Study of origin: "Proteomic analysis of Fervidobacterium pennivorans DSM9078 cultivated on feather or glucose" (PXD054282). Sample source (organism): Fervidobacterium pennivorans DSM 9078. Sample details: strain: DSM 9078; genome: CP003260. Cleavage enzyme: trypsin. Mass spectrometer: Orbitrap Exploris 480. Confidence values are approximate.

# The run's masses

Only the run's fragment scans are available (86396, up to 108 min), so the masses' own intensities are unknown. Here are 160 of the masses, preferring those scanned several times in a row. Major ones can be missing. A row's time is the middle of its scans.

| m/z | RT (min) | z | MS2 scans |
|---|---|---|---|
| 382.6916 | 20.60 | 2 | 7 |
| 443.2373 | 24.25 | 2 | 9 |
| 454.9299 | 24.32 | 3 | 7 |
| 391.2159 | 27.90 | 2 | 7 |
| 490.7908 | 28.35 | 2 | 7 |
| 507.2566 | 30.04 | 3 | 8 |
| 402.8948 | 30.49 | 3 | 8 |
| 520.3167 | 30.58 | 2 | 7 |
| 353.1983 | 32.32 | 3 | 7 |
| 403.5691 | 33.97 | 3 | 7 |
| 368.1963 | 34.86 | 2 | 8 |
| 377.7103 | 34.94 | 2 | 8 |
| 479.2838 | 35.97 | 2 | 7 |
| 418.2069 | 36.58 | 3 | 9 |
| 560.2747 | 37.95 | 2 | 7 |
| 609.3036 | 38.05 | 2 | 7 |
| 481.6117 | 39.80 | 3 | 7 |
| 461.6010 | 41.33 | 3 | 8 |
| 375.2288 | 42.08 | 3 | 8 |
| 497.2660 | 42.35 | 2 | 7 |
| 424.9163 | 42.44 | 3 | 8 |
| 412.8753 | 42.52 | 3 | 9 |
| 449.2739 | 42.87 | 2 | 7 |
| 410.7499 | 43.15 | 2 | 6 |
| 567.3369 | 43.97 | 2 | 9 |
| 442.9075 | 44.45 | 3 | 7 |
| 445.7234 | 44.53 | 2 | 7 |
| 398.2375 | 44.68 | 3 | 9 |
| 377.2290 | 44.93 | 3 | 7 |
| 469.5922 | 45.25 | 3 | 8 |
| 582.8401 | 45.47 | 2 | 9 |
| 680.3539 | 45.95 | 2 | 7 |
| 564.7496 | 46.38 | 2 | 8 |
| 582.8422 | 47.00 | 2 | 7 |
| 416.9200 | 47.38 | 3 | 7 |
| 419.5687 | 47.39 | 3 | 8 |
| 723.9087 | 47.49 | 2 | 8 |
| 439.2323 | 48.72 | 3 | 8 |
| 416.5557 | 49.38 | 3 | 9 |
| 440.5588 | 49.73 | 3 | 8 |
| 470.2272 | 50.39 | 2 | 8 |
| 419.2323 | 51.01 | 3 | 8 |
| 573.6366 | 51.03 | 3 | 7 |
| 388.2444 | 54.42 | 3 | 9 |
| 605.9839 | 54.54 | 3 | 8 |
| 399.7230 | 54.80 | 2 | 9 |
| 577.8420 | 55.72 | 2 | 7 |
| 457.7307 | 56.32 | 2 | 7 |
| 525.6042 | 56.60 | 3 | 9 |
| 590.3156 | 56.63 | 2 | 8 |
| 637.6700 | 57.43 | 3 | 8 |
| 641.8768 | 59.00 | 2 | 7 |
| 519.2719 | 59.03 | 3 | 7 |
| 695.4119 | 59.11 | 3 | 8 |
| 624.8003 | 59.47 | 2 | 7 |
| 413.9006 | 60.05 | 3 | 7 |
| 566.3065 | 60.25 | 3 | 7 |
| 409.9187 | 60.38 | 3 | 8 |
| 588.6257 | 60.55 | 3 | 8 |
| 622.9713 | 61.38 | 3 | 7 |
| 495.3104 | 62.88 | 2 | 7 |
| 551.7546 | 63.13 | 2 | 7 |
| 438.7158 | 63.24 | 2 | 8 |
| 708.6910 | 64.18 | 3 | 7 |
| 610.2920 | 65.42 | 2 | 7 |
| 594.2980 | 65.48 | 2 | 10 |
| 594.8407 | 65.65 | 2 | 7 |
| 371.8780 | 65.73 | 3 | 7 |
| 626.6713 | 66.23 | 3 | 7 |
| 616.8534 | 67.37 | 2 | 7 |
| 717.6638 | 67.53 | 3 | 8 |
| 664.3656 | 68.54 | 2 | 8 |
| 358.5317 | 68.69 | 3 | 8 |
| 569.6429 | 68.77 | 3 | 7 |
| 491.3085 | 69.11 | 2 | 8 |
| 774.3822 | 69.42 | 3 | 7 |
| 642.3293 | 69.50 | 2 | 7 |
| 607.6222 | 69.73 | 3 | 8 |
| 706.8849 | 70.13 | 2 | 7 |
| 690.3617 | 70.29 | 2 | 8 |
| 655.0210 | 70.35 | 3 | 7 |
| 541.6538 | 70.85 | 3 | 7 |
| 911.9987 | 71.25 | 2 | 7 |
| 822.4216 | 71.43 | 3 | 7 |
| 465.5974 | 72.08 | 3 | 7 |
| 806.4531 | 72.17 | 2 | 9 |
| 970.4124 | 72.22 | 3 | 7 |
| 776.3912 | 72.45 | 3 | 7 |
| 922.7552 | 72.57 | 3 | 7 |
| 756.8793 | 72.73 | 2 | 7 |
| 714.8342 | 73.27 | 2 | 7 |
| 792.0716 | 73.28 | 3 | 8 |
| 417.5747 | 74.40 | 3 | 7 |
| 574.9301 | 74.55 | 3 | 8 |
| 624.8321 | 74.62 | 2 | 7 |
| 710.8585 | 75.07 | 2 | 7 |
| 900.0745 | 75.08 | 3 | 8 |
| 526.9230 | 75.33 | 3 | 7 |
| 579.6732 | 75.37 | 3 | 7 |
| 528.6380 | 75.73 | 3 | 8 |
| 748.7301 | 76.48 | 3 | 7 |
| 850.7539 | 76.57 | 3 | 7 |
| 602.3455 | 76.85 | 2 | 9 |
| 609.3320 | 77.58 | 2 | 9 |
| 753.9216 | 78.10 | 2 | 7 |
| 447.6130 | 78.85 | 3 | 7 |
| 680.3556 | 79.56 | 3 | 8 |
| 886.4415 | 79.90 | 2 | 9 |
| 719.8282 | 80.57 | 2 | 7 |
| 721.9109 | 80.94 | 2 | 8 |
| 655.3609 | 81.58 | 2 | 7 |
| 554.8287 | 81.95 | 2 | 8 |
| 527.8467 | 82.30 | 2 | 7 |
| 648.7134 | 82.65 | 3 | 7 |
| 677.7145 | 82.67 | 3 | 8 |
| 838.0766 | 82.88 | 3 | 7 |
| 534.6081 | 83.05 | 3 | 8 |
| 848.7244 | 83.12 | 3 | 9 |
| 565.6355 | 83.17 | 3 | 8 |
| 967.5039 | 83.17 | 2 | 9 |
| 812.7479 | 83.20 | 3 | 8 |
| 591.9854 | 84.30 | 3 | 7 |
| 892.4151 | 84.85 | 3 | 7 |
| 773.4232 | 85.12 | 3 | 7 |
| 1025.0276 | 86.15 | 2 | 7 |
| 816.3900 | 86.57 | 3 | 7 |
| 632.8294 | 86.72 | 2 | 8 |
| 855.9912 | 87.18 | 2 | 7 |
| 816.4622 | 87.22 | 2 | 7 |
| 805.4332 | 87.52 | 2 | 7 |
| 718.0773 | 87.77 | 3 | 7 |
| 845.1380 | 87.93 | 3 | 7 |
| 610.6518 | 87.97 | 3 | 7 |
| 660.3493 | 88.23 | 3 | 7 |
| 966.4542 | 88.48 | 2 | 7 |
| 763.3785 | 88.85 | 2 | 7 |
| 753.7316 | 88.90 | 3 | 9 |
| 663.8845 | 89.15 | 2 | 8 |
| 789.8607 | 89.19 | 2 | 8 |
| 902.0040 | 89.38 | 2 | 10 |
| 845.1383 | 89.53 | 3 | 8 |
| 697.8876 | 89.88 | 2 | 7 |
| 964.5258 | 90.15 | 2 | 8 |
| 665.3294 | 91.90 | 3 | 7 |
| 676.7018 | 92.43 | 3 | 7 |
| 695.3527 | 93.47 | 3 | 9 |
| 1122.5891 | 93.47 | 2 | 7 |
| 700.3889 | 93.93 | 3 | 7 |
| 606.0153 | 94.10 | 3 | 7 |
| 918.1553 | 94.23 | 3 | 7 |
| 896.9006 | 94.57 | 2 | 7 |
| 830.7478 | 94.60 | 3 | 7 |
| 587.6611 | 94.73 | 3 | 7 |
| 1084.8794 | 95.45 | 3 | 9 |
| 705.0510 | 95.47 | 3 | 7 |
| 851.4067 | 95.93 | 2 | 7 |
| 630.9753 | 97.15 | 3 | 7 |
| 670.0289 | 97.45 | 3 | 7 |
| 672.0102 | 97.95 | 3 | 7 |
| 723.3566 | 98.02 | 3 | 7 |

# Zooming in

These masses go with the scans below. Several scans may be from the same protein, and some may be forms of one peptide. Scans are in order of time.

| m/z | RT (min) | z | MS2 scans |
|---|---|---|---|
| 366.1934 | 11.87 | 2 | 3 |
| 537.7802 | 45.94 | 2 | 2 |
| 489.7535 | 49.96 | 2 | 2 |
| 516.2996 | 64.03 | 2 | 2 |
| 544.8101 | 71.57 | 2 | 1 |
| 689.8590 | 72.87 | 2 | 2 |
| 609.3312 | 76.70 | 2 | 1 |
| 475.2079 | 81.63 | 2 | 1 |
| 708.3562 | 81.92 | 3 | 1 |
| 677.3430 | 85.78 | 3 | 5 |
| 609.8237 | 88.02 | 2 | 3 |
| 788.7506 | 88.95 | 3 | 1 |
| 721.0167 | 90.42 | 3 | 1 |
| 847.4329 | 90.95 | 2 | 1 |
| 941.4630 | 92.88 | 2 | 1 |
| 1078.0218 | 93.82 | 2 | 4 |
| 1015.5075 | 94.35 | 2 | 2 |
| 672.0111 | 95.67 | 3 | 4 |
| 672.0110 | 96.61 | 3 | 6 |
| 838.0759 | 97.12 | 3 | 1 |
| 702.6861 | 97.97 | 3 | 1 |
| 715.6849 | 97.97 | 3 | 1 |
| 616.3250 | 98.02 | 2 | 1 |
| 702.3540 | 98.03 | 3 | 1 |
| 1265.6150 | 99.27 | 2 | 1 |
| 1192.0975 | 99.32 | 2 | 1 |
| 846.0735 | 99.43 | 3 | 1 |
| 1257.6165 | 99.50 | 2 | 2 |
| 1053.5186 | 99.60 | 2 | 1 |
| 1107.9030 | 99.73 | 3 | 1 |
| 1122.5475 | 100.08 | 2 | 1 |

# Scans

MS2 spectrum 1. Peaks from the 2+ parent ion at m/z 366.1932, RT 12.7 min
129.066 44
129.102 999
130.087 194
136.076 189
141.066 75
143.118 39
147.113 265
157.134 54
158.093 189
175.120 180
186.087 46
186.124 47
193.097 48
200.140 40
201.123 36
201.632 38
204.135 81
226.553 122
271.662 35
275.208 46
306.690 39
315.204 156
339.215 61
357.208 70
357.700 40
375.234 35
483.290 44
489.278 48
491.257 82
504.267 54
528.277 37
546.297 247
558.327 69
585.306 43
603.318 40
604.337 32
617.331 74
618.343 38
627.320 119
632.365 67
Match: NAGNTVR
ID confidence: almost certain
Next best: none
Source protein: ABC-type dipeptide transport system, periplasmic component (Ferpe_1837, H9UEE5)
Explained peaks: 158.09 = a2, 175.12 = y1, 186.09 = b2, 375.23 = y3, 489.28 = y4, 546.30 = y5, 617.33 = y6

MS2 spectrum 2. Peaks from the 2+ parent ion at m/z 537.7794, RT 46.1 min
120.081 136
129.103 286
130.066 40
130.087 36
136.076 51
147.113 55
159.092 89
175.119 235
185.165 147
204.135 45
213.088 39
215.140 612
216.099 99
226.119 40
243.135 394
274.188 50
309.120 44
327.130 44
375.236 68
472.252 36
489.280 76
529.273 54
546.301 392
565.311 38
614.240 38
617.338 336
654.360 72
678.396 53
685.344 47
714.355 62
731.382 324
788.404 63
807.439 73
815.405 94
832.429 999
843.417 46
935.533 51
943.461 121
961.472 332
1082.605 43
Relative to scan 1, this peptide measures about 343.17 Da heavier. The peaks in common include that scan's y1, y3, y4, y5 and y6.
Match: IETNAGNTVR
ID confidence: almost certain
Next best: none
Source protein: ABC-type dipeptide transport system, periplasmic component (Ferpe_1837, H9UEE5)
Explained peaks: 175.12 = y1, 215.14 = a2, 216.10 = TN internal, 243.14 = b2, 274.19 = y2, 375.24 = y3, 472.25 = y4-NH3, 489.28 = y4, 529.27 = p-NH3²⁺, 546.30 = y5, 617.34 = y6, 714.36 = y7-NH3, 731.38 = y7, 815.41 = y8-NH3, 832.43 = y8, 943.46 = y9-H2O, 961.47 = y9

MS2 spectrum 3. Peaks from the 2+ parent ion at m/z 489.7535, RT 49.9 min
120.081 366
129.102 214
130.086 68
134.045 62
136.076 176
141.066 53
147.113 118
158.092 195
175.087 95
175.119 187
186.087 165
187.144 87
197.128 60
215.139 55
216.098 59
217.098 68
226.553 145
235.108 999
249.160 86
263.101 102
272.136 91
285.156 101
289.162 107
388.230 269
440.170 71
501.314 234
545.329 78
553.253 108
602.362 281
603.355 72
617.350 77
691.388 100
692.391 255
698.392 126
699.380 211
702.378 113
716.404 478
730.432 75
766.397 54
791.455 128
Match: DFNTLVNR
ID confidence: almost certain
Next best: none
Source protein: ABC-type dipeptide transport system, periplasmic component (Ferpe_1837, H9UEE5)
Explained peaks: 120.08 = Imm-F, 158.09 = y1-NH3, 175.12 = y1, 187.14 = TL-CO internal, 197.13 = TL-H2O internal, 215.14 = TL internal, 216.10 = NT internal, 235.11 = a2, 263.10 = b2, 272.14 = y2-NH3, 289.16 = y2, 388.23 = y3, 501.31 = y4, 602.36 = y5, 698.39 = y6-H2O, 699.38 = y6-NH3, 716.40 = y6

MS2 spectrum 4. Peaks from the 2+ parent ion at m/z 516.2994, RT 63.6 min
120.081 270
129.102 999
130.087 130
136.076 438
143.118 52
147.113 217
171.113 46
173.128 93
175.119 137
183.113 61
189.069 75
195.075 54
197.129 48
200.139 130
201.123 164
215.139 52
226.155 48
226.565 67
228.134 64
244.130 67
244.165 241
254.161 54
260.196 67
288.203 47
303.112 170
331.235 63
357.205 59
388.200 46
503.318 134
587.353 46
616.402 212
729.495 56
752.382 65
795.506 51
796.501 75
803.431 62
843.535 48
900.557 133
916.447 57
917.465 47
Match: MGNIITAALK
ID confidence: almost certain
Next best: none
Source protein: ABC-type dipeptide transport system, periplasmic component (Ferpe_1837, H9UEE5)
Explained peaks: 129.10 = y1-H2O, 130.09 = y1-NH3, 147.11 = y1, 189.07 = b2, 244.13 = TAA internal, 260.20 = y2, 303.11 = b3, 331.24 = y3, 503.32 = y5, 616.40 = y6, 843.54 = y8, 900.56 = y9

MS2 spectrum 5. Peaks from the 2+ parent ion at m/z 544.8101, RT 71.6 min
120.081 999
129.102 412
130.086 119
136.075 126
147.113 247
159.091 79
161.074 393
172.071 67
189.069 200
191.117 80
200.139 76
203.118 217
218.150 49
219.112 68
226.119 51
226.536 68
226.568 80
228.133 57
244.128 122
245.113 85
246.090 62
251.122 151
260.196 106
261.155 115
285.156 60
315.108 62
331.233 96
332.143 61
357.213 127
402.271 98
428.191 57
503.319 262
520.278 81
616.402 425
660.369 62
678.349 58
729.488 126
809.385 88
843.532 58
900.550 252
Relative to scan 4, the neutral mass is about 57.02 Da heavier. Shared peaks include scan 4's y1, y2, y3, y5, y6, y8 and y9. Shifted by that mass: scan 4's b2 to 246.09 (b3 here).
Match: GMGNIITAALK
ID confidence: almost certain
Next best: none
Source protein: ABC-type dipeptide transport system, periplasmic component (Ferpe_1837, H9UEE5)
Explained peaks: 129.10 = y1-H2O, 130.09 = y1-NH3, 147.11 = y1, 161.07 = a2, 172.07 = GN internal, 189.07 = b2, 200.14 = NI-CO internal, 226.12 = TAA-H2O internal, 228.13 = NI internal, 244.13 = TAA internal, 246.09 = b3, 260.20 = y2, 285.16 = GNI internal, 331.23 = y3, 357.21 = ITAA internal, 402.27 = y4, 503.32 = y5, 616.40 = y6, 729.49 = y7, 843.53 = y8, 900.55 = y9

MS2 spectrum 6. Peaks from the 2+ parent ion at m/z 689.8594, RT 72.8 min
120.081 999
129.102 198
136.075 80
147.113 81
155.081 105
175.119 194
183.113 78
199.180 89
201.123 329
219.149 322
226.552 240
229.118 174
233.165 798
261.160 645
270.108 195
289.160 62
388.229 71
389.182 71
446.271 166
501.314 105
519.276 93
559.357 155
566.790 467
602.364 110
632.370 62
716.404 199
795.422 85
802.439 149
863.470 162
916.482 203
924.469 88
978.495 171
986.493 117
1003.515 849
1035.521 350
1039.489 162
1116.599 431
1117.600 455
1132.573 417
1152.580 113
Relative to scan 3, this peptide measures about 400.21 Da heavier. Shared peaks include that scan's y1, y2, y3, y4, y5 and y6.
Match: FVPGDFNTLVNR
ID confidence: almost certain
Next best: none
Source protein: ABC-type dipeptide transport system, periplasmic component (Ferpe_1837, H9UEE5)
Explained peaks: 120.08 = Imm-F, 175.12 = y1, 219.15 = a2, 270.11 = PGD internal, 289.16 = y2, 388.23 = y3, 501.31 = y4, 566.79 = y10²⁺, 602.36 = y5, 716.40 = y6, 863.47 = y7, 978.50 = y8, 1035.52 = y9, 1132.57 = y10

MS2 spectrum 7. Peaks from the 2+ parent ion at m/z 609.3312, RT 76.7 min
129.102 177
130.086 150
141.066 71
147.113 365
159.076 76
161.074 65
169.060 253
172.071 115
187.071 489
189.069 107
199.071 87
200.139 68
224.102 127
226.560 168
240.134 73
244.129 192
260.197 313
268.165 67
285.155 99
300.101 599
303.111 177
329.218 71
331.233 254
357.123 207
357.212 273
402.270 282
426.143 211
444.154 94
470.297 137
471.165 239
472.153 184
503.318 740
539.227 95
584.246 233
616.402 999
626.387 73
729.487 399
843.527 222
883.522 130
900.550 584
Relative to scan 5, the neutral mass is about 129.04 Da heavier. The peaks in common include that scan's y2, y3, y4, y5, y6, y7, y8 and y9.
Match: EGMGNIITAALK
ID confidence: almost certain
Next best: none
Source protein: ABC-type dipeptide transport system, periplasmic component (Ferpe_1837, H9UEE5)
Explained peaks: 129.10 = y1-H2O, 130.09 = y1-NH3, 147.11 = y1, 159.08 = a2, 161.07 = GM-CO internal, 169.06 = b2-H2O, 172.07 = GN internal, 187.07 = b2, 189.07 = GM internal, 244.13 = TAA internal, 260.20 = y2, 285.16 = GNI internal, 300.10 = b3-H2O, 303.11 = MGN internal, 331.23 = y3, 357.12 = b4-H2O, 357.21 = ITAA internal, 402.27 = y4, 471.17 = b5-H2O, 472.15 = b5-NH3, 503.32 = y5, 584.25 = b6-H2O, 616.40 = y6, 729.49 = y7, 843.53 = y8, 883.52 = y9-NH3, 900.55 = y9

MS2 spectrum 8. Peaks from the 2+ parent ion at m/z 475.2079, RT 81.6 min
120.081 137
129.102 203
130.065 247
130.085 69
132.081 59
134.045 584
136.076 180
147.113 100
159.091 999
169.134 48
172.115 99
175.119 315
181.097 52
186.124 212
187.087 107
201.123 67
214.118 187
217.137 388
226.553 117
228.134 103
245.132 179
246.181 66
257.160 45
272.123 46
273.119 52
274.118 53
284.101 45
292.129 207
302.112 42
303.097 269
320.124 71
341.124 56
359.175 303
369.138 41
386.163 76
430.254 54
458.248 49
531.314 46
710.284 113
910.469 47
Match: MLNVGDWD
ID confidence: almost certain
Next best: none
Source protein: ABC-type dipeptide transport system, periplasmic component (Ferpe_1837, H9UEE5)
Explained peaks: 134.05 = y1, 159.09 = Imm-W, 186.12 = NV-CO internal, 214.12 = NV internal, 217.14 = a2, 228.13 = LN internal, 245.13 = b2, 272.12 = VGD internal, 302.11 = y2-H2O, 320.12 = y2, 359.18 = b3, 458.25 = b4

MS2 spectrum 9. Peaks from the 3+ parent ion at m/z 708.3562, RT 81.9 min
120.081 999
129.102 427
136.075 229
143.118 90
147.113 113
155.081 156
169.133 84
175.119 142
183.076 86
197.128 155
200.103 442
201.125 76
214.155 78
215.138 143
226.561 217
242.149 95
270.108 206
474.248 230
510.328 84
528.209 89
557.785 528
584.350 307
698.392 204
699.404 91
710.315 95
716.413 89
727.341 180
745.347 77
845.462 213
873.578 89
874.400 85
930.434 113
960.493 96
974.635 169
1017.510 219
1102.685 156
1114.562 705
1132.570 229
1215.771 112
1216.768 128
Match: QLGMDVTFVPGDFNTLVNR
ID confidence: highly likely
Next best: none
Source protein: ABC-type dipeptide transport system, periplasmic component (Ferpe_1837, H9UEE5)
Explained peaks: 120.08 = Imm-F, 155.08 = PG internal, 169.13 = VP-CO internal, 175.12 = y1, 197.13 = VP internal, 214.16 = a2, 215.14 = TL internal, 242.15 = b2, 270.11 = PGD internal, 528.21 = b5-NH3, 557.79 = y10-H2O²⁺, 584.35 = y5-H2O, 698.39 = y6-H2O, 727.34 = b7-H2O, 745.35 = b7, 845.46 = y7-H2O, 874.40 = b8-H2O, 960.49 = y8-H2O, 1017.51 = y9-H2O, 1114.56 = y10-H2O, 1132.57 = y10

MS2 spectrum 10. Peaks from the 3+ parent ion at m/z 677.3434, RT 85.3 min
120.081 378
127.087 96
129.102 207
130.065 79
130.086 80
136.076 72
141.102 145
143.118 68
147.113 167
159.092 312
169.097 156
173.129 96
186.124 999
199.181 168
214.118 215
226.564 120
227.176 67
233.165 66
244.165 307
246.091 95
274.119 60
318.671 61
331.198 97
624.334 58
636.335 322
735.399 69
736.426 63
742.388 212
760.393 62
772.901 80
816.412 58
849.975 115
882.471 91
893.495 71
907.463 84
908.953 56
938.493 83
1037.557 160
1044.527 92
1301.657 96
Match: NVWSIEGSLHFW[Oxidation]NLSPK
ID confidence: more likely than not
Next best: none
Source protein: ABC-type dipeptide transport system, periplasmic component (Ferpe_1837, H9UEE5), if the peptide is right
Explained peaks: 120.08 = Imm-F, 129.10 = y1-H2O, 130.09 = y1-NH3, 147.11 = y1, 159.09 = Imm-W, 186.12 = a2, 214.12 = b2, 244.17 = y2, 274.12 = WS internal, 331.20 = y3, 742.39 = y6-H2O, 760.39 = y6, 907.46 = y7, 908.95 = y15²⁺, 1044.53 = y8, 1301.66 = y11

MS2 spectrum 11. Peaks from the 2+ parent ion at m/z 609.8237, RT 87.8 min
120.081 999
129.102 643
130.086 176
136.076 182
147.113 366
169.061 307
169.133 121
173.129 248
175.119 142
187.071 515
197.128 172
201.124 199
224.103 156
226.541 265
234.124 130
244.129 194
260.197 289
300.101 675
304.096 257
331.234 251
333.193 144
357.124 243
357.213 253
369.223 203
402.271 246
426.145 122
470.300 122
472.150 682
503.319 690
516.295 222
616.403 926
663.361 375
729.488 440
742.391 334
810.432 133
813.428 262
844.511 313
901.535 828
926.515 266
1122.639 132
Compared with scan 7, this peptide measures about 0.99 Da heavier. The peaks in common include scan 7's b2, y1, y2, y3, y4, y5, y6 and y7. Moved by the same mass: that scan's y8 to 844.51, y9 to 901.54.
Match: EGMGN[Deamidated]IITAALK
ID confidence: almost certain
Next best: none
Source protein: ABC-type dipeptide transport system, periplasmic component (Ferpe_1837, H9UEE5)
Explained peaks: 129.10 = y1-H2O, 130.09 = y1-NH3, 147.11 = y1, 169.06 = b2-H2O, 187.07 = b2, 244.13 = TAA internal, 260.20 = y2, 300.10 = b3-H2O, 304.10 = MGN[Deamidated] internal, 331.23 = y3, 357.12 = b4-H2O, 357.21 = ITAA internal, 402.27 = y4, 472.15 = b5-H2O, 503.32 = y5, 616.40 = y6, 729.49 = y7, 844.51 = y8, 901.54 = y9

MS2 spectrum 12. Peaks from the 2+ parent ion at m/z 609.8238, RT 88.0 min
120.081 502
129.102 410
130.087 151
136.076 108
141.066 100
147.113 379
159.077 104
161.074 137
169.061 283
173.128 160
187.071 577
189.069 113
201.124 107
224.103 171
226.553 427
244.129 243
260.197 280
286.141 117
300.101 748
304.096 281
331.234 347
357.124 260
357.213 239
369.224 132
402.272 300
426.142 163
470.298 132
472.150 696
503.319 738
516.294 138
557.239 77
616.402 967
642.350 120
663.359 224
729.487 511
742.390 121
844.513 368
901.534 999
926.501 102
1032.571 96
Same precursor as scan 11 and at about the same time. Recurring here: scan 11's y2, y3, y4, y5, y6, y7, y8 and y9.
Match: EGMGN[Deamidated]IITAALK
ID confidence: almost certain
Next best: none
Source protein: ABC-type dipeptide transport system, periplasmic component (Ferpe_1837, H9UEE5)
Explained peaks: 129.10 = y1-H2O, 130.09 = y1-NH3, 147.11 = y1, 159.08 = a2, 161.07 = GM-CO internal, 169.06 = b2-H2O, 187.07 = b2, 189.07 = GM internal, 244.13 = TAA internal, 260.20 = y2, 286.14 = GN[Deamidated]I internal, 300.10 = b3-H2O, 304.10 = MGN[Deamidated] internal, 331.23 = y3, 357.12 = b4-H2O, 357.21 = ITAA internal, 402.27 = y4, 472.15 = b5-H2O, 503.32 = y5, 616.40 = y6, 729.49 = y7, 844.51 = y8, 901.53 = y9, 1032.57 = y10

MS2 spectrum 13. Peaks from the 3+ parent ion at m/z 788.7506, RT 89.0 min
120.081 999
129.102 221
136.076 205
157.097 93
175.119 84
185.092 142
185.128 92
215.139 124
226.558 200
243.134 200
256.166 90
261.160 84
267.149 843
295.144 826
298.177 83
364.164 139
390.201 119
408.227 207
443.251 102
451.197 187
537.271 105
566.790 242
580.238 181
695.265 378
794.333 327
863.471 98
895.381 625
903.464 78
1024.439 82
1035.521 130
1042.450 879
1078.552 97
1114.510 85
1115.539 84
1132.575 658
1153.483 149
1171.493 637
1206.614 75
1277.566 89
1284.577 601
Relative to scan 6, the neutral mass is about 985.53 Da heavier. Recurring here: that scan's y1, y7, y9, y10 and y10²⁺.
Match: LKQLGMDVTFVPGDFNTLVNR
ID confidence: highly likely
Next best: none
Source protein: ABC-type dipeptide transport system, periplasmic component (Ferpe_1837, H9UEE5)
Explained peaks: 120.08 = Imm-F, 175.12 = y1, 443.25 = b8²⁺, 566.79 = y10²⁺, 863.47 = y7, 1035.52 = y9, 1115.54 = y10-NH3, 1132.58 = y10

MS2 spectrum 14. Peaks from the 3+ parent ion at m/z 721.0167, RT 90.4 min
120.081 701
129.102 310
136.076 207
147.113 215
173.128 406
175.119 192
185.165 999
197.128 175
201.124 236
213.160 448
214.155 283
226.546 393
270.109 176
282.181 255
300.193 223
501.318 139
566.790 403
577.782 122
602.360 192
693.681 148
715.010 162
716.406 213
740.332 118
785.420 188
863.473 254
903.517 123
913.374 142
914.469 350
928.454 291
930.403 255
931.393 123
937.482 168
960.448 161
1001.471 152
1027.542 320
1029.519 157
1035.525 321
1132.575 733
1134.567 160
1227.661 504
Relative to scan 13, this peptide measures about 203.20 Da lighter. Shared peaks include that scan's y1, y7, y9, y10 and y10²⁺.
Match: QLGM[Oxidation]DVTFVPGDFNTLVNR + a sodium ion in place of a proton (+21.982 Da) (site open)
ID confidence: highly likely
Next best: none
Source protein: ABC-type dipeptide transport system, periplasmic component (Ferpe_1837, H9UEE5)
Explained peaks: 120.08 = Imm-F, 175.12 = y1, 214.16 = a2, 270.11 = PGD internal, 501.32 = y4, 566.79 = y10²⁺, 602.36 = y5, 715.01 = p-H2O³⁺, 716.41 = y6, 863.47 = y7, 913.37 = b8-NH3, 928.45 = y17-CH4SO²⁺, 930.40 = b8, 960.45 = y17²⁺, 1035.53 = y9, 1132.58 = y10

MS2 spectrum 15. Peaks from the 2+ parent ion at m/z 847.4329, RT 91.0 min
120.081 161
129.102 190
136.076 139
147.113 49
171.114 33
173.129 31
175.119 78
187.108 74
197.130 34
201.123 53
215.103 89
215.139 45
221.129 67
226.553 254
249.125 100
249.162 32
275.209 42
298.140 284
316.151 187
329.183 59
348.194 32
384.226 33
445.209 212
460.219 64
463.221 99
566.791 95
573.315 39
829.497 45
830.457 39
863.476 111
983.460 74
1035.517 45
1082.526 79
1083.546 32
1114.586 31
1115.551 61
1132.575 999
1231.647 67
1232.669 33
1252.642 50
Relative to scan 6, this peptide measures about 315.15 Da heavier. The peaks in common include that scan's y1, y7, y9, y10 and y10²⁺.
Match: DVTFVPGDFNTLVNR
ID confidence: almost certain
Next best: none
Source protein: ABC-type dipeptide transport system, periplasmic component (Ferpe_1837, H9UEE5)
Explained peaks: 120.08 = Imm-F, 173.13 = VT-CO internal, 175.12 = y1, 187.11 = a2, 197.13 = VP internal, 201.12 = VT internal, 215.10 = b2, 215.14 = TL internal, 221.13 = TF-CO internal, 249.13 = TF internal, 298.14 = b3-H2O, 316.15 = b3, 329.18 = NTL internal, 348.19 = VTF internal, 445.21 = b4-H2O, 463.22 = b4, 566.79 = y10²⁺, 863.48 = y7, 1035.52 = y9, 1115.55 = y10-NH3, 1132.58 = y10, 1231.65 = y11

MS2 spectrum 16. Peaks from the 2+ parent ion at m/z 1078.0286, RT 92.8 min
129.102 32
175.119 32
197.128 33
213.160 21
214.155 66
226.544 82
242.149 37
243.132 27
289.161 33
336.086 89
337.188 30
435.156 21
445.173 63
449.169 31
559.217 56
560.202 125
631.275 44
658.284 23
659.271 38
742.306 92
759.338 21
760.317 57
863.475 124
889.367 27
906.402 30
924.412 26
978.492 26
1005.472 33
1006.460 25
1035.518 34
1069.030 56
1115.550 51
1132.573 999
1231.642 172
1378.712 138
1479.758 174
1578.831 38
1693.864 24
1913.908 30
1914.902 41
Relative to scan 9, this peptide measures about 32.00 Da heavier. Recurring here: scan 9's b2, y1 and y10.
Match: QLGM[Dioxidation]DVTFVPGDFNTLVNR
ID confidence: highly likely
Next best: none
Source protein: ABC-type dipeptide transport system, periplasmic component (Ferpe_1837, H9UEE5)
Explained peaks: 175.12 = y1, 197.13 = VP internal, 213.16 = LV internal, 214.16 = a2, 242.15 = b2, 289.16 = y2, 336.09 = GM[Dioxidation]D internal, 435.16 = GM[Dioxidation]DV internal, 445.17 = b4-NH3, 449.17 = LGM[Dioxidation]D internal, 559.22 = b5-H2O, 560.20 = b5-NH3, 658.28 = b6-H2O, 659.27 = b6-NH3, 759.34 = b7-H2O, 760.32 = b7-NH3, 863.48 = y7, 906.40 = b8-H2O, 924.41 = b8, 978.49 = y8, 1005.47 = b9-H2O, 1006.46 = b9-NH3, 1035.52 = y9, 1069.03 = p-H2O²⁺, 1115.55 = y10-NH3, 1132.57 = y10, 1231.64 = y11, 1378.71 = y12, 1479.76 = y13, 1578.83 = y14, 1693.86 = y15, 1913.91 = y17, 1914.90 = y17 isotope

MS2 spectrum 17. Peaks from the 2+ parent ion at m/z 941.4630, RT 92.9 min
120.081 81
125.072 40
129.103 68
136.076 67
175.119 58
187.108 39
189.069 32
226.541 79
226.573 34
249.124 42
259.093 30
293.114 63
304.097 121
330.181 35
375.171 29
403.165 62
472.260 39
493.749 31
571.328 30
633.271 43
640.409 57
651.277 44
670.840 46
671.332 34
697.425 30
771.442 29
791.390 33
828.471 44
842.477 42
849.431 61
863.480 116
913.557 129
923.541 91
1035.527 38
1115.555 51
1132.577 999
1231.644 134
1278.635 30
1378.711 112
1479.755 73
Relative to scan 15, the neutral mass is about 188.06 Da heavier. Shared peaks include scan 15's y1, y7, y9, y10 and y11. Moved by the same mass: scan 15's b2 to 403.17 (b4 here), b4 to 651.28 (b6 here).
Match: GMDVTFVPGDFNTLVNR
ID confidence: almost certain
Next best: none
Source protein: ABC-type dipeptide transport system, periplasmic component (Ferpe_1837, H9UEE5)
Explained peaks: 120.08 = Imm-F, 175.12 = y1, 189.07 = b2, 249.12 = TF internal, 304.10 = b3, 375.17 = a4, 403.17 = b4, 633.27 = b6-H2O, 651.28 = b6, 863.48 = y7, 1035.53 = y9, 1115.56 = y10-NH3, 1132.58 = y10, 1231.64 = y11, 1378.71 = y12, 1479.76 = y13

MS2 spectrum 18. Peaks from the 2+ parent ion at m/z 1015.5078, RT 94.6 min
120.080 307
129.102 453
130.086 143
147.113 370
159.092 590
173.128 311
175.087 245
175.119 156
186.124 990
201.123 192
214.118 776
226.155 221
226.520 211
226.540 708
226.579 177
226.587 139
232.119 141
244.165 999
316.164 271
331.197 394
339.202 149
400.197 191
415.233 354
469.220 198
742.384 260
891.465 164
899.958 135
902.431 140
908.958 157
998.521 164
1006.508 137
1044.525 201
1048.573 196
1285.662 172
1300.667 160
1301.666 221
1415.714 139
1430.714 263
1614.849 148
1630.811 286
Match: NVWSIEGSLH[Oxidation]FWNLSPK
ID confidence: about even
Next best: NVWSIEGSLHFW[Oxidation]NLSPK - less likely
Same sequence; the site is what is uncertain.
Source protein: ABC-type dipeptide transport system, periplasmic component (Ferpe_1837, H9UEE5), if the peptide is right
Explained peaks (top candidate): 120.08 = Imm-F, 129.10 = y1-H2O, 130.09 = y1-NH3, 147.11 = y1, 159.09 = Imm-W, 173.13 = SI-CO internal, 186.12 = a2, 201.12 = SI internal, 214.12 = b2, 226.16 = y2-H2O, 244.17 = y2, 331.20 = y3, 400.20 = b3, 469.22 = b4-H2O, 891.47 = y7, 899.96 = y15-H2O²⁺, 908.96 = y15²⁺, 1006.51 = p-H2O²⁺, 1044.53 = y8, 1301.67 = y11, 1430.71 = y12, 1630.81 = y14

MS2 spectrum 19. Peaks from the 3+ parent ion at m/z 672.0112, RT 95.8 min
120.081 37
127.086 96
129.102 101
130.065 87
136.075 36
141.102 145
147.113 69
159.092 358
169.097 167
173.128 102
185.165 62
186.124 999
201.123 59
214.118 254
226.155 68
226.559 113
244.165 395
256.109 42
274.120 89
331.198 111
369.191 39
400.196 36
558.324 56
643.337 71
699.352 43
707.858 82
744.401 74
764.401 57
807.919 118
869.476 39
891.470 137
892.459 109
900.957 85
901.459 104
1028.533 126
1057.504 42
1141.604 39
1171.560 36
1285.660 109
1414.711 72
Match: NVWSIEGSLHFWNLSPK
ID confidence: almost certain
Next best: none
Source protein: ABC-type dipeptide transport system, periplasmic component (Ferpe_1837, H9UEE5)
Explained peaks: 120.08 = Imm-F, 129.10 = y1-H2O, 147.11 = y1, 159.09 = Imm-W, 173.13 = SI-CO internal, 186.12 = a2, 201.12 = SI internal, 214.12 = b2, 226.16 = y2-H2O, 244.17 = y2, 256.11 = WS-H2O internal, 274.12 = WS internal, 331.20 = y3, 400.20 = b3, 558.32 = y5, 643.34 = y11²⁺, 699.35 = y12-NH3²⁺, 707.86 = y12²⁺, 744.40 = y6, 764.40 = y13²⁺, 807.92 = y14²⁺, 891.47 = y7, 900.96 = y15²⁺, 901.46 = y15²⁺ isotope, 1028.53 = y8, 1141.60 = y9, 1285.66 = y11, 1414.71 = y12

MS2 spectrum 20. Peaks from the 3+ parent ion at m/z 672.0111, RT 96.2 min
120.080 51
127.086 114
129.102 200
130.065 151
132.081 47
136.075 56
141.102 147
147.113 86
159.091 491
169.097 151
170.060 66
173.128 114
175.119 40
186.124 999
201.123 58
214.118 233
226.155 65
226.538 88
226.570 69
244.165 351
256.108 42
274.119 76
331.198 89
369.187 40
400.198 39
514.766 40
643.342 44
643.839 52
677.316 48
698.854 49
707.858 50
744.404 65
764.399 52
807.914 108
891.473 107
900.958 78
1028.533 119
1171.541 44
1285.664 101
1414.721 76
The same precursor as scan 19 and at about the same time. The peaks in common include scan 19's y8, y11, y11²⁺, y12, y12²⁺, y13²⁺, y14²⁺ and y15²⁺.
Match: NVWSIEGSLHFWNLSPK
ID confidence: almost certain
Next best: none
Source protein: ABC-type dipeptide transport system, periplasmic component (Ferpe_1837, H9UEE5)
Explained peaks: 120.08 = Imm-F, 129.10 = y1-H2O, 147.11 = y1, 159.09 = Imm-W, 173.13 = SI-CO internal, 186.12 = a2, 201.12 = SI internal, 214.12 = b2, 226.16 = y2-H2O, 244.17 = y2, 256.11 = WS-H2O internal, 274.12 = WS internal, 331.20 = y3, 400.20 = b3, 514.77 = y8²⁺, 643.34 = y11²⁺, 643.84 = y11²⁺ isotope, 698.85 = y12-H2O²⁺, 707.86 = y12²⁺, 744.40 = y6, 764.40 = y13²⁺, 807.91 = y14²⁺, 891.47 = y7, 900.96 = y15²⁺, 1028.53 = y8, 1285.66 = y11, 1414.72 = y12

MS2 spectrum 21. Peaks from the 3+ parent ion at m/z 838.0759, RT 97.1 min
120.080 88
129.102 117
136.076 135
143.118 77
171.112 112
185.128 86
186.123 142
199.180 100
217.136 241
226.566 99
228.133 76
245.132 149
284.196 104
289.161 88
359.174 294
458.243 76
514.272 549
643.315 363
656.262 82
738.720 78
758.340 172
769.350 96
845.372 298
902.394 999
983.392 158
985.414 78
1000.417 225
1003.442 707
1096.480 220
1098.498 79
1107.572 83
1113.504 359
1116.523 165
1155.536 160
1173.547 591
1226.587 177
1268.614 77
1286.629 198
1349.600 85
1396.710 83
Against scan 8, this peptide measures about 1562.80 Da heavier. Shared peaks include that scan's b2, b3 and b4.
Match: MLNVGD[Dehydrated]W[Oxidation]DAIIIGLTGSDEPQGGR
ID confidence: highly likely
Next best: none
Source protein: ABC-type dipeptide transport system, periplasmic component (Ferpe_1837, H9UEE5)
Explained peaks: 143.12 = IG-CO internal, 171.11 = IG internal, 185.13 = AI internal, 217.14 = a2, 228.13 = LN internal, 245.13 = b2, 284.20 = IIG internal, 289.16 = y3, 359.17 = b3, 458.24 = b4, 514.27 = y5, 643.32 = y6, 758.34 = y7, 845.37 = y8, 902.39 = y9, 983.39 = b9-NH3, 1000.42 = b9, 1003.44 = y10, 1096.48 = b10-NH3, 1113.50 = b10, 1116.52 = y11, 1155.54 = y12-H2O, 1173.55 = y12, 1226.59 = b11, 1268.61 = y13-H2O, 1286.63 = y13

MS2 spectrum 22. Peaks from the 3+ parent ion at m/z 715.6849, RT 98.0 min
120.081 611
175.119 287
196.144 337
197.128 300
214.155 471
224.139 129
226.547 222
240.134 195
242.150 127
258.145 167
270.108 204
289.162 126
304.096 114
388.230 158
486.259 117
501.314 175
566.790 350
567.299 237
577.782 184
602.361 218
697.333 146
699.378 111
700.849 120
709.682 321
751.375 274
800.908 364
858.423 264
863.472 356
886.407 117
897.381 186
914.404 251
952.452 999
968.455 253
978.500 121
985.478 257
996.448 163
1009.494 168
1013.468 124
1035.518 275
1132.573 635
Match: unassigned

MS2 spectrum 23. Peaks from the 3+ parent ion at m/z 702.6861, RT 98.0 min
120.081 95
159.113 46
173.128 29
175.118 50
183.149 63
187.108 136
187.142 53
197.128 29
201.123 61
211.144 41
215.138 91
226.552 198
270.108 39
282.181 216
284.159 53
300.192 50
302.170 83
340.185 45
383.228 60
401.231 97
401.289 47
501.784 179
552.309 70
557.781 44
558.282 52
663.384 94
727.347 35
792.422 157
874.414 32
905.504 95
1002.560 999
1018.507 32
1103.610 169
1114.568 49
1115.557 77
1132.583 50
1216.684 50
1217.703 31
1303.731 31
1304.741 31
Match: [Gln->pyro-Glu]-QLGMDVTFVPGDFNTLVNR
ID confidence: about even
Next best: none
Source protein: ABC-type dipeptide transport system, periplasmic component (Ferpe_1837, H9UEE5), if the peptide is right
Explained peaks: 120.08 = Imm-F, 175.12 = y1, 197.13 = a2, 557.78 = y10-H2O²⁺, 558.28 = y10-NH3²⁺, 1018.51 = y9-NH3, 1114.57 = y10-H2O, 1115.56 = y10-NH3, 1132.58 = y10
Apparently also in the isolation window: VSLTPLEFDLLR (2+, m/z 701.90): 187.11 = b2, 300.19 = b3, 401.29 = y3, 663.38 = y5, 792.42 = y6, 905.50 = y7, 1002.56 = y8, 1103.61 = y9, 1303.73 = y11

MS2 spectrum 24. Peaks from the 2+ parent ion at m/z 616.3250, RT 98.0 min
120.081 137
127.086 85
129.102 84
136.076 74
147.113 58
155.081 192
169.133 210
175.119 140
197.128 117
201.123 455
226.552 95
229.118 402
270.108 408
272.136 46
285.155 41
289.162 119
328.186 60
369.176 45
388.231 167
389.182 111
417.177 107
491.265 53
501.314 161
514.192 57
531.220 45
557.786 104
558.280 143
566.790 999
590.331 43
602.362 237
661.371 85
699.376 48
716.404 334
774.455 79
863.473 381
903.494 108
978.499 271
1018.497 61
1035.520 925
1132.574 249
Compared with scan 6, the neutral mass is about 147.07 Da lighter. Recurring here: that scan's y4, y5, y6, y7, y8, y9, y10 and y10²⁺.
Match: VPGDFNTLVNR
ID confidence: almost certain
Next best: none
Source protein: ABC-type dipeptide transport system, periplasmic component (Ferpe_1837, H9UEE5)
Explained peaks: 120.08 = Imm-F, 127.09 = PG-CO internal, 155.08 = PG internal, 169.13 = a2, 175.12 = y1, 197.13 = b2, 270.11 = PGD internal, 272.14 = y2-NH3, 289.16 = y2, 369.18 = b4, 388.23 = y3, 417.18 = PGDF internal, 501.31 = y4, 531.22 = PGDFN internal, 557.79 = y10-H2O²⁺, 558.28 = y10-NH3²⁺, 566.79 = y10²⁺, 602.36 = y5, 699.38 = y6-NH3, 716.40 = y6, 863.47 = y7, 978.50 = y8, 1018.50 = y9-NH3, 1035.52 = y9, 1132.57 = y10

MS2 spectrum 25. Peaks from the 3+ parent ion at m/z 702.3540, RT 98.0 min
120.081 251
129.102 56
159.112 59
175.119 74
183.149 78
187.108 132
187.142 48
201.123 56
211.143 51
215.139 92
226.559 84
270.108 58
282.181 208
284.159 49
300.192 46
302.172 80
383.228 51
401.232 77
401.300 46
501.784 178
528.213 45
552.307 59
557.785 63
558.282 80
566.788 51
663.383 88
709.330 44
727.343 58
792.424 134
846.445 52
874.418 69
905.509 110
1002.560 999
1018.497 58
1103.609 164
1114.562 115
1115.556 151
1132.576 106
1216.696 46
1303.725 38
Match: QLGMDVT[Dehydrated]FVPGDFNTLVNR
ID confidence: less likely
Next best: none
Source protein: ABC-type dipeptide transport system, periplasmic component (Ferpe_1837, H9UEE5), if the peptide is right
Explained peaks: 120.08 = Imm-F, 175.12 = y1, 270.11 = PGD internal, 528.21 = b5-NH3, 557.79 = y10-H2O²⁺, 558.28 = y10-NH3²⁺, 566.79 = y10²⁺, 709.33 = b7-H2O, 727.34 = b7, 846.45 = y7-NH3, 874.42 = b8, 1018.50 = y9-NH3, 1114.56 = y10-H2O, 1115.56 = y10-NH3, 1132.58 = y10

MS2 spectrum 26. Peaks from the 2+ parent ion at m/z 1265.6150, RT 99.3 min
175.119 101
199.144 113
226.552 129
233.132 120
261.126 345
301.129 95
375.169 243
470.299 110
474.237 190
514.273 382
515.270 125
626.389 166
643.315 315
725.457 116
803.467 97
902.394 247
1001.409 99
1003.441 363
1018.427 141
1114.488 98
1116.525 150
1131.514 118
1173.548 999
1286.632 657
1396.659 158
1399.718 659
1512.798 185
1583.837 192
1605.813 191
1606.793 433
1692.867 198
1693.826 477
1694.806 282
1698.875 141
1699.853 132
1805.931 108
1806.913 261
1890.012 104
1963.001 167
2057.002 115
Relative to scan 21, the neutral mass is about 18.01 Da heavier. The peaks in common include that scan's y5, y6, y9, y10, y11, y12 and y13. Shifted by that mass: that scan's b9 to 1018.43, b10 to 1131.51.
Match: M[Oxidation]LNVGDWDAIIIGLTGSDEPQGGR
ID confidence: almost certain
Next best: none
Source protein: ABC-type dipeptide transport system, periplasmic component (Ferpe_1837, H9UEE5)
Explained peaks: 175.12 = y1, 233.13 = a2, 261.13 = b2, 375.17 = b3, 474.24 = b4, 514.27 = y5, 643.32 = y6, 902.39 = y9, 1001.41 = b9-NH3, 1003.44 = y10, 1018.43 = b9, 1114.49 = b10-NH3, 1116.53 = y11, 1131.51 = b10, 1173.55 = y12, 1286.63 = y13, 1399.72 = y14, 1512.80 = y15, 1583.84 = y16, 1698.88 = y17, 2057.00 = y20

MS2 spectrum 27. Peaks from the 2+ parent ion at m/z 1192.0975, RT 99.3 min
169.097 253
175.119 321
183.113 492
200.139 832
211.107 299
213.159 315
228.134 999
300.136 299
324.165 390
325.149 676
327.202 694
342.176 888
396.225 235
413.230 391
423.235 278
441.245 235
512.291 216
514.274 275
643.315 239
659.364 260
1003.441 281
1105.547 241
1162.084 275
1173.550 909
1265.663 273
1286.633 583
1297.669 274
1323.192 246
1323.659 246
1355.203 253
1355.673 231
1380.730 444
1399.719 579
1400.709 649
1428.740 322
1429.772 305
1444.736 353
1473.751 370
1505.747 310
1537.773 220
Compared with scan 26, this peptide measures about 147.03 Da lighter. Shared peaks include scan 26's y1, y5, y6, y10, y12, y13 and y14. Moved by the same mass: scan 26's b3 to 228.13 (b2 here), b4 to 327.20 (b3 here).
Match: LNVGDWDAIIIGLTGSDEPQGGR
ID confidence: highly likely
Next best: none
Source protein: ABC-type dipeptide transport system, periplasmic component (Ferpe_1837, H9UEE5)
Explained peaks: 175.12 = y1, 200.14 = a2, 211.11 = b2-NH3, 228.13 = b2, 327.20 = b3, 514.27 = y5, 643.32 = y6, 1003.44 = y10, 1173.55 = y12, 1286.63 = y13, 1399.72 = y14

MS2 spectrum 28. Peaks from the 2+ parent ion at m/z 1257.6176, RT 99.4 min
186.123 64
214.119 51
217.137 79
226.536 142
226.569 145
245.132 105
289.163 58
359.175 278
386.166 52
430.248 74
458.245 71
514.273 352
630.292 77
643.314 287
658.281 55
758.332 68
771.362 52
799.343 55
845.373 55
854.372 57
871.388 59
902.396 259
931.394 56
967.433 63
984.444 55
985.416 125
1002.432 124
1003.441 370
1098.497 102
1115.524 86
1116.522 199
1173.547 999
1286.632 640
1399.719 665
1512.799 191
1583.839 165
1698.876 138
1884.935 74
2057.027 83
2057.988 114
Against scan 26, the neutral mass is about 15.99 Da lighter. Recurring here: scan 26's y10, y11, y12, y13, y14, y15, y16 and y17. Shifted by that mass: scan 26's b2 to 245.13, b3 to 359.18, b4 to 458.25, b9 to 1002.43, b10 to 1115.52.
Match: MLNVGDWDAIIIGLTGSDEPQGGR
ID confidence: almost certain
Next best: none
Source protein: ABC-type dipeptide transport system, periplasmic component (Ferpe_1837, H9UEE5)
Explained peaks: 186.12 = NV-CO internal, 214.12 = NV internal, 217.14 = a2, 245.13 = b2, 289.16 = y3, 359.18 = b3, 386.17 = NVGD internal, 430.25 = a4, 458.25 = b4, 514.27 = y5, 630.29 = b6, 643.31 = y6, 799.34 = b7-NH3, 845.37 = y8, 902.40 = y9, 931.39 = b8, 985.42 = b9-NH3, 1002.43 = b9, 1003.44 = y10, 1098.50 = b10-NH3, 1115.52 = b10, 1116.52 = y11, 1173.55 = y12, 1286.63 = y13, 1399.72 = y14, 1512.80 = y15, 1583.84 = y16, 1698.88 = y17, 1884.94 = y18

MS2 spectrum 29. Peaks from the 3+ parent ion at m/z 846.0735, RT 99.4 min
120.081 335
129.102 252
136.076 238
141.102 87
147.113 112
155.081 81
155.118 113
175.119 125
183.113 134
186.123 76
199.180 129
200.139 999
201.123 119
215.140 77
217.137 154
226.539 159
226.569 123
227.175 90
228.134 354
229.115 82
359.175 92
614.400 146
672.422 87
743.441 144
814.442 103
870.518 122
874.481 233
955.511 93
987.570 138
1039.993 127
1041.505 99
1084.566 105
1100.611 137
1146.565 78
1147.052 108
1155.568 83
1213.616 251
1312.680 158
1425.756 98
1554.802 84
Match: none found

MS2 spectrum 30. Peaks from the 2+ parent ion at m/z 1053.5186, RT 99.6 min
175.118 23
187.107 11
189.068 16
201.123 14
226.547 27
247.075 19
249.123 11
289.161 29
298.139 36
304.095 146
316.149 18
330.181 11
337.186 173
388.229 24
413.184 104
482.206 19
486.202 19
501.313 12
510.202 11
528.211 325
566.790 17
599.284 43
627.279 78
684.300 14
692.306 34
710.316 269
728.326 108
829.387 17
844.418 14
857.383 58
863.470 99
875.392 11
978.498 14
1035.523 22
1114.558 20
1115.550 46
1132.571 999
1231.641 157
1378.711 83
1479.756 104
Compared with scan 9, the neutral mass is about 17.02 Da lighter. Shared peaks include scan 9's y1 and y10. Moved by the same mass: that scan's b7 to 728.33.
Match: [Gln->pyro-Glu]-QLGMDVTFVPGDFNTLVNR
ID confidence: almost certain
Next best: none
Source protein: ABC-type dipeptide transport system, periplasmic component (Ferpe_1837, H9UEE5)
Explained peaks: 175.12 = y1, 189.07 = GM internal, 201.12 = VT internal, 247.08 = MD internal, 249.12 = TF internal, 289.16 = y2, 298.14 = DVT-H2O internal, 304.10 = GMD internal, 316.15 = DVT internal, 388.23 = y3, 413.18 = b4, 501.31 = y4, 510.20 = b5-H2O, 528.21 = b5, 566.79 = y10²⁺, 599.28 = a6, 627.28 = b6, 710.32 = b7-H2O, 728.33 = b7, 857.38 = b8-H2O, 863.47 = y7, 875.39 = b8, 978.50 = y8, 1035.52 = y9, 1114.56 = y10-H2O, 1115.55 = y10-NH3, 1132.57 = y10, 1231.64 = y11, 1378.71 = y12, 1479.76 = y13

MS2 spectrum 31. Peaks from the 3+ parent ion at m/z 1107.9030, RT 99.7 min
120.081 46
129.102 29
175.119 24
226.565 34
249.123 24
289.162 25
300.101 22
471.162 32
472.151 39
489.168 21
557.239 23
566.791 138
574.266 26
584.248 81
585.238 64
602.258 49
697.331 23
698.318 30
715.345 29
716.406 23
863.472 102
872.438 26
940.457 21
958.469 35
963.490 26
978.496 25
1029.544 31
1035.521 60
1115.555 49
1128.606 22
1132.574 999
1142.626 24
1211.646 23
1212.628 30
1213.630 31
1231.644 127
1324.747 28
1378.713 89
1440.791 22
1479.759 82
Against scan 13, the neutral mass is about 957.46 Da heavier. Shared peaks include scan 13's y1, y7, y9, y10 and y10²⁺.
Match: EGMGNIITAALKQLGMDVTFVPGDFNTLVNR
ID confidence: almost certain
Next best: none
Source protein: ABC-type dipeptide transport system, periplasmic component (Ferpe_1837, H9UEE5)
Explained peaks: 120.08 = Imm-F, 175.12 = y1, 249.12 = TF internal, 289.16 = y2, 300.10 = b3-H2O, 471.16 = b5-H2O, 472.15 = b5-NH3, 566.79 = y10²⁺, 574.27 = a6, 584.25 = b6-H2O, 585.24 = b6-NH3, 602.26 = b6, 697.33 = b7-H2O, 698.32 = b7-NH3, 715.35 = b7, 716.41 = y6, 863.47 = y7, 872.44 = b17²⁺, 940.46 = b10-H2O, 958.47 = b10, 963.49 = b19-H2O²⁺, 978.50 = y8, 1035.52 = y9, 1115.56 = y10-NH3, 1132.57 = y10, 1213.63 = y11-H2O, 1231.64 = y11, 1378.71 = y12, 1440.79 = b14, 1479.76 = y13

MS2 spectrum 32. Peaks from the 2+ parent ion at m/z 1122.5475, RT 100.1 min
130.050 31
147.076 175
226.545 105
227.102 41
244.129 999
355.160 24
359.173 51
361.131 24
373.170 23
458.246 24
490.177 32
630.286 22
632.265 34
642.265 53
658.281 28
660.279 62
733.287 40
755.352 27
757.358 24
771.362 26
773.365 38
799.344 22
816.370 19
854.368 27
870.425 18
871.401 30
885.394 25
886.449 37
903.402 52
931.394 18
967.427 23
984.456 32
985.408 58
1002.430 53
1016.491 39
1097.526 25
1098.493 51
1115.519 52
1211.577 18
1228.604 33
Relative to scan 28, this peptide measures about 270.14 Da lighter. The peaks in common include scan 28's b3, b4, b6, b8, b9 and b10. Shifted by that mass: scan 28's y5 to 244.13 (y2 here), y6 to 373.17 (y3 here), y10 to 733.29 (y7 here), y12 to 903.40 (y9 here), y13 to 1016.49 (y10 here).
Match: MLNVGDWDAIIIGLTGSDEPQ
ID confidence: almost certain
Next best: none
Source protein: ABC-type dipeptide transport system, periplasmic component (Ferpe_1837, H9UEE5)
Explained peaks: 130.05 = y1-NH3, 147.08 = y1, 227.10 = y2-NH3, 244.13 = y2, 355.16 = y3-H2O, 359.17 = b3, 361.13 = TGSD internal, 373.17 = y3, 458.25 = b4, 630.29 = b6, 733.29 = y7, 799.34 = b7-NH3, 816.37 = b7, 885.39 = y9-H2O, 903.40 = y9, 931.39 = b8, 985.41 = b9-NH3, 1002.43 = b9, 1016.49 = y10, 1098.49 = b10-NH3, 1115.52 = b10, 1211.58 = b11-NH3, 1228.60 = b11

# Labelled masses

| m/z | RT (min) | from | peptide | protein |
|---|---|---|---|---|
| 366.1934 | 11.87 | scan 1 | NAGNTVR | ABC-type dipeptide transport system, periplasmic component (H9UEE5) |
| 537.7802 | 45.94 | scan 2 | IETNAGNTVR | ABC-type dipeptide transport system, periplasmic component (H9UEE5) |
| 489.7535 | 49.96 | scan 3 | DFNTLVNR | ABC-type dipeptide transport system, periplasmic component (H9UEE5) |
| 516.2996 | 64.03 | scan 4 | MGNIITAALK | ABC-type dipeptide transport system, periplasmic component (H9UEE5) |
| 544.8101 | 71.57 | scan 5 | GMGNIITAALK | ABC-type dipeptide transport system, periplasmic component (H9UEE5) |
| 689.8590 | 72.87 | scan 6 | FVPGDFNTLVNR | ABC-type dipeptide transport system, periplasmic component (H9UEE5) |
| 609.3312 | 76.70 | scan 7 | EGMGNIITAALK | ABC-type dipeptide transport system, periplasmic component (H9UEE5) |
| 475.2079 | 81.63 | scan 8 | MLNVGDWD | ABC-type dipeptide transport system, periplasmic component (H9UEE5) |
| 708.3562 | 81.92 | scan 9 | QLGMDVTFVPGDFNTLVNR | ABC-type dipeptide transport system, periplasmic component (H9UEE5) |
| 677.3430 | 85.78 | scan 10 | NVWSIEGSLHFW[Oxidation]NLSPK (uncertain) | ABC-type dipeptide transport system, periplasmic component (H9UEE5), if the peptide is right |
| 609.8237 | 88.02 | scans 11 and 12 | EGMGN[Deamidated]IITAALK | ABC-type dipeptide transport system, periplasmic component (H9UEE5) |
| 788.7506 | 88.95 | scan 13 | LKQLGMDVTFVPGDFNTLVNR | ABC-type dipeptide transport system, periplasmic component (H9UEE5) |
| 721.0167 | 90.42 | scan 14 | QLGM[Oxidation]DVTFVPGDFNTLVNR, carrying a sodium ion in place of a proton (+21.982 Da) at an undetermined site | ABC-type dipeptide transport system, periplasmic component (H9UEE5) |
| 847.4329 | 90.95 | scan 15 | DVTFVPGDFNTLVNR | ABC-type dipeptide transport system, periplasmic component (H9UEE5) |
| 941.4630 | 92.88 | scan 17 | GMDVTFVPGDFNTLVNR | ABC-type dipeptide transport system, periplasmic component (H9UEE5) |
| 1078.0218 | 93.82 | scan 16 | QLGM[Dioxidation]DVTFVPGDFNTLVNR | ABC-type dipeptide transport system, periplasmic component (H9UEE5) |
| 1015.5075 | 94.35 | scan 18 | NVWSIEGSLH[Oxidation]FWNLSPK (uncertain) | ABC-type dipeptide transport system, periplasmic component (H9UEE5), if the peptide is right |
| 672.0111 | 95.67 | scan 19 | NVWSIEGSLHFWNLSPK | ABC-type dipeptide transport system, periplasmic component (H9UEE5) |
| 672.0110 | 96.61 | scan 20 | NVWSIEGSLHFWNLSPK | ABC-type dipeptide transport system, periplasmic component (H9UEE5) |
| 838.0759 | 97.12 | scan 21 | MLNVGD[Dehydrated]W[Oxidation]DAIIIGLTGSDEPQGGR | ABC-type dipeptide transport system, periplasmic component (H9UEE5) |
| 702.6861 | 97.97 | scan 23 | [Gln->pyro-Glu]-QLGMDVTFVPGDFNTLVNR (uncertain) | ABC-type dipeptide transport system, periplasmic component (H9UEE5), if the peptide is right |
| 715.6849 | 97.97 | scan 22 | not assigned | - |
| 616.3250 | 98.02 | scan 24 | VPGDFNTLVNR | ABC-type dipeptide transport system, periplasmic component (H9UEE5) |
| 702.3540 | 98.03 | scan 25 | QLGMDVT[Dehydrated]FVPGDFNTLVNR (only a guess) | ABC-type dipeptide transport system, periplasmic component (H9UEE5), if the peptide is right |
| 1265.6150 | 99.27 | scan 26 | M[Oxidation]LNVGDWDAIIIGLTGSDEPQGGR | ABC-type dipeptide transport system, periplasmic component (H9UEE5) |
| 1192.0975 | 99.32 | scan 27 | LNVGDWDAIIIGLTGSDEPQGGR | ABC-type dipeptide transport system, periplasmic component (H9UEE5) |
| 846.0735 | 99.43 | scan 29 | not assigned | - |
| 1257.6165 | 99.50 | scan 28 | MLNVGDWDAIIIGLTGSDEPQGGR | ABC-type dipeptide transport system, periplasmic component (H9UEE5) |
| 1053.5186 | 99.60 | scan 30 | [Gln->pyro-Glu]-QLGMDVTFVPGDFNTLVNR | ABC-type dipeptide transport system, periplasmic component (H9UEE5) |
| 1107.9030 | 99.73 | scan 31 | EGMGNIITAALKQLGMDVTFVPGDFNTLVNR | ABC-type dipeptide transport system, periplasmic component (H9UEE5) |
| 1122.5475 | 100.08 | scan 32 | MLNVGDWDAIIIGLTGSDEPQ | ABC-type dipeptide transport system, periplasmic component (H9UEE5) |

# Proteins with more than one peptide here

- Scans 1, 2, 3, 4, 5, 6, 7, 8, 9, 11, 12, 13, 14, 15, 16, 17, 19, 20, 21, 24, 26, 27, 28, 30, 31 and 32: 18 peptides of ABC-type dipeptide transport system, periplasmic component (Ferpe_1837, H9UEE5). These scans cover residues 406-487 of its 577 residues. Scans 10, 18, 23 and 25 may belong here too.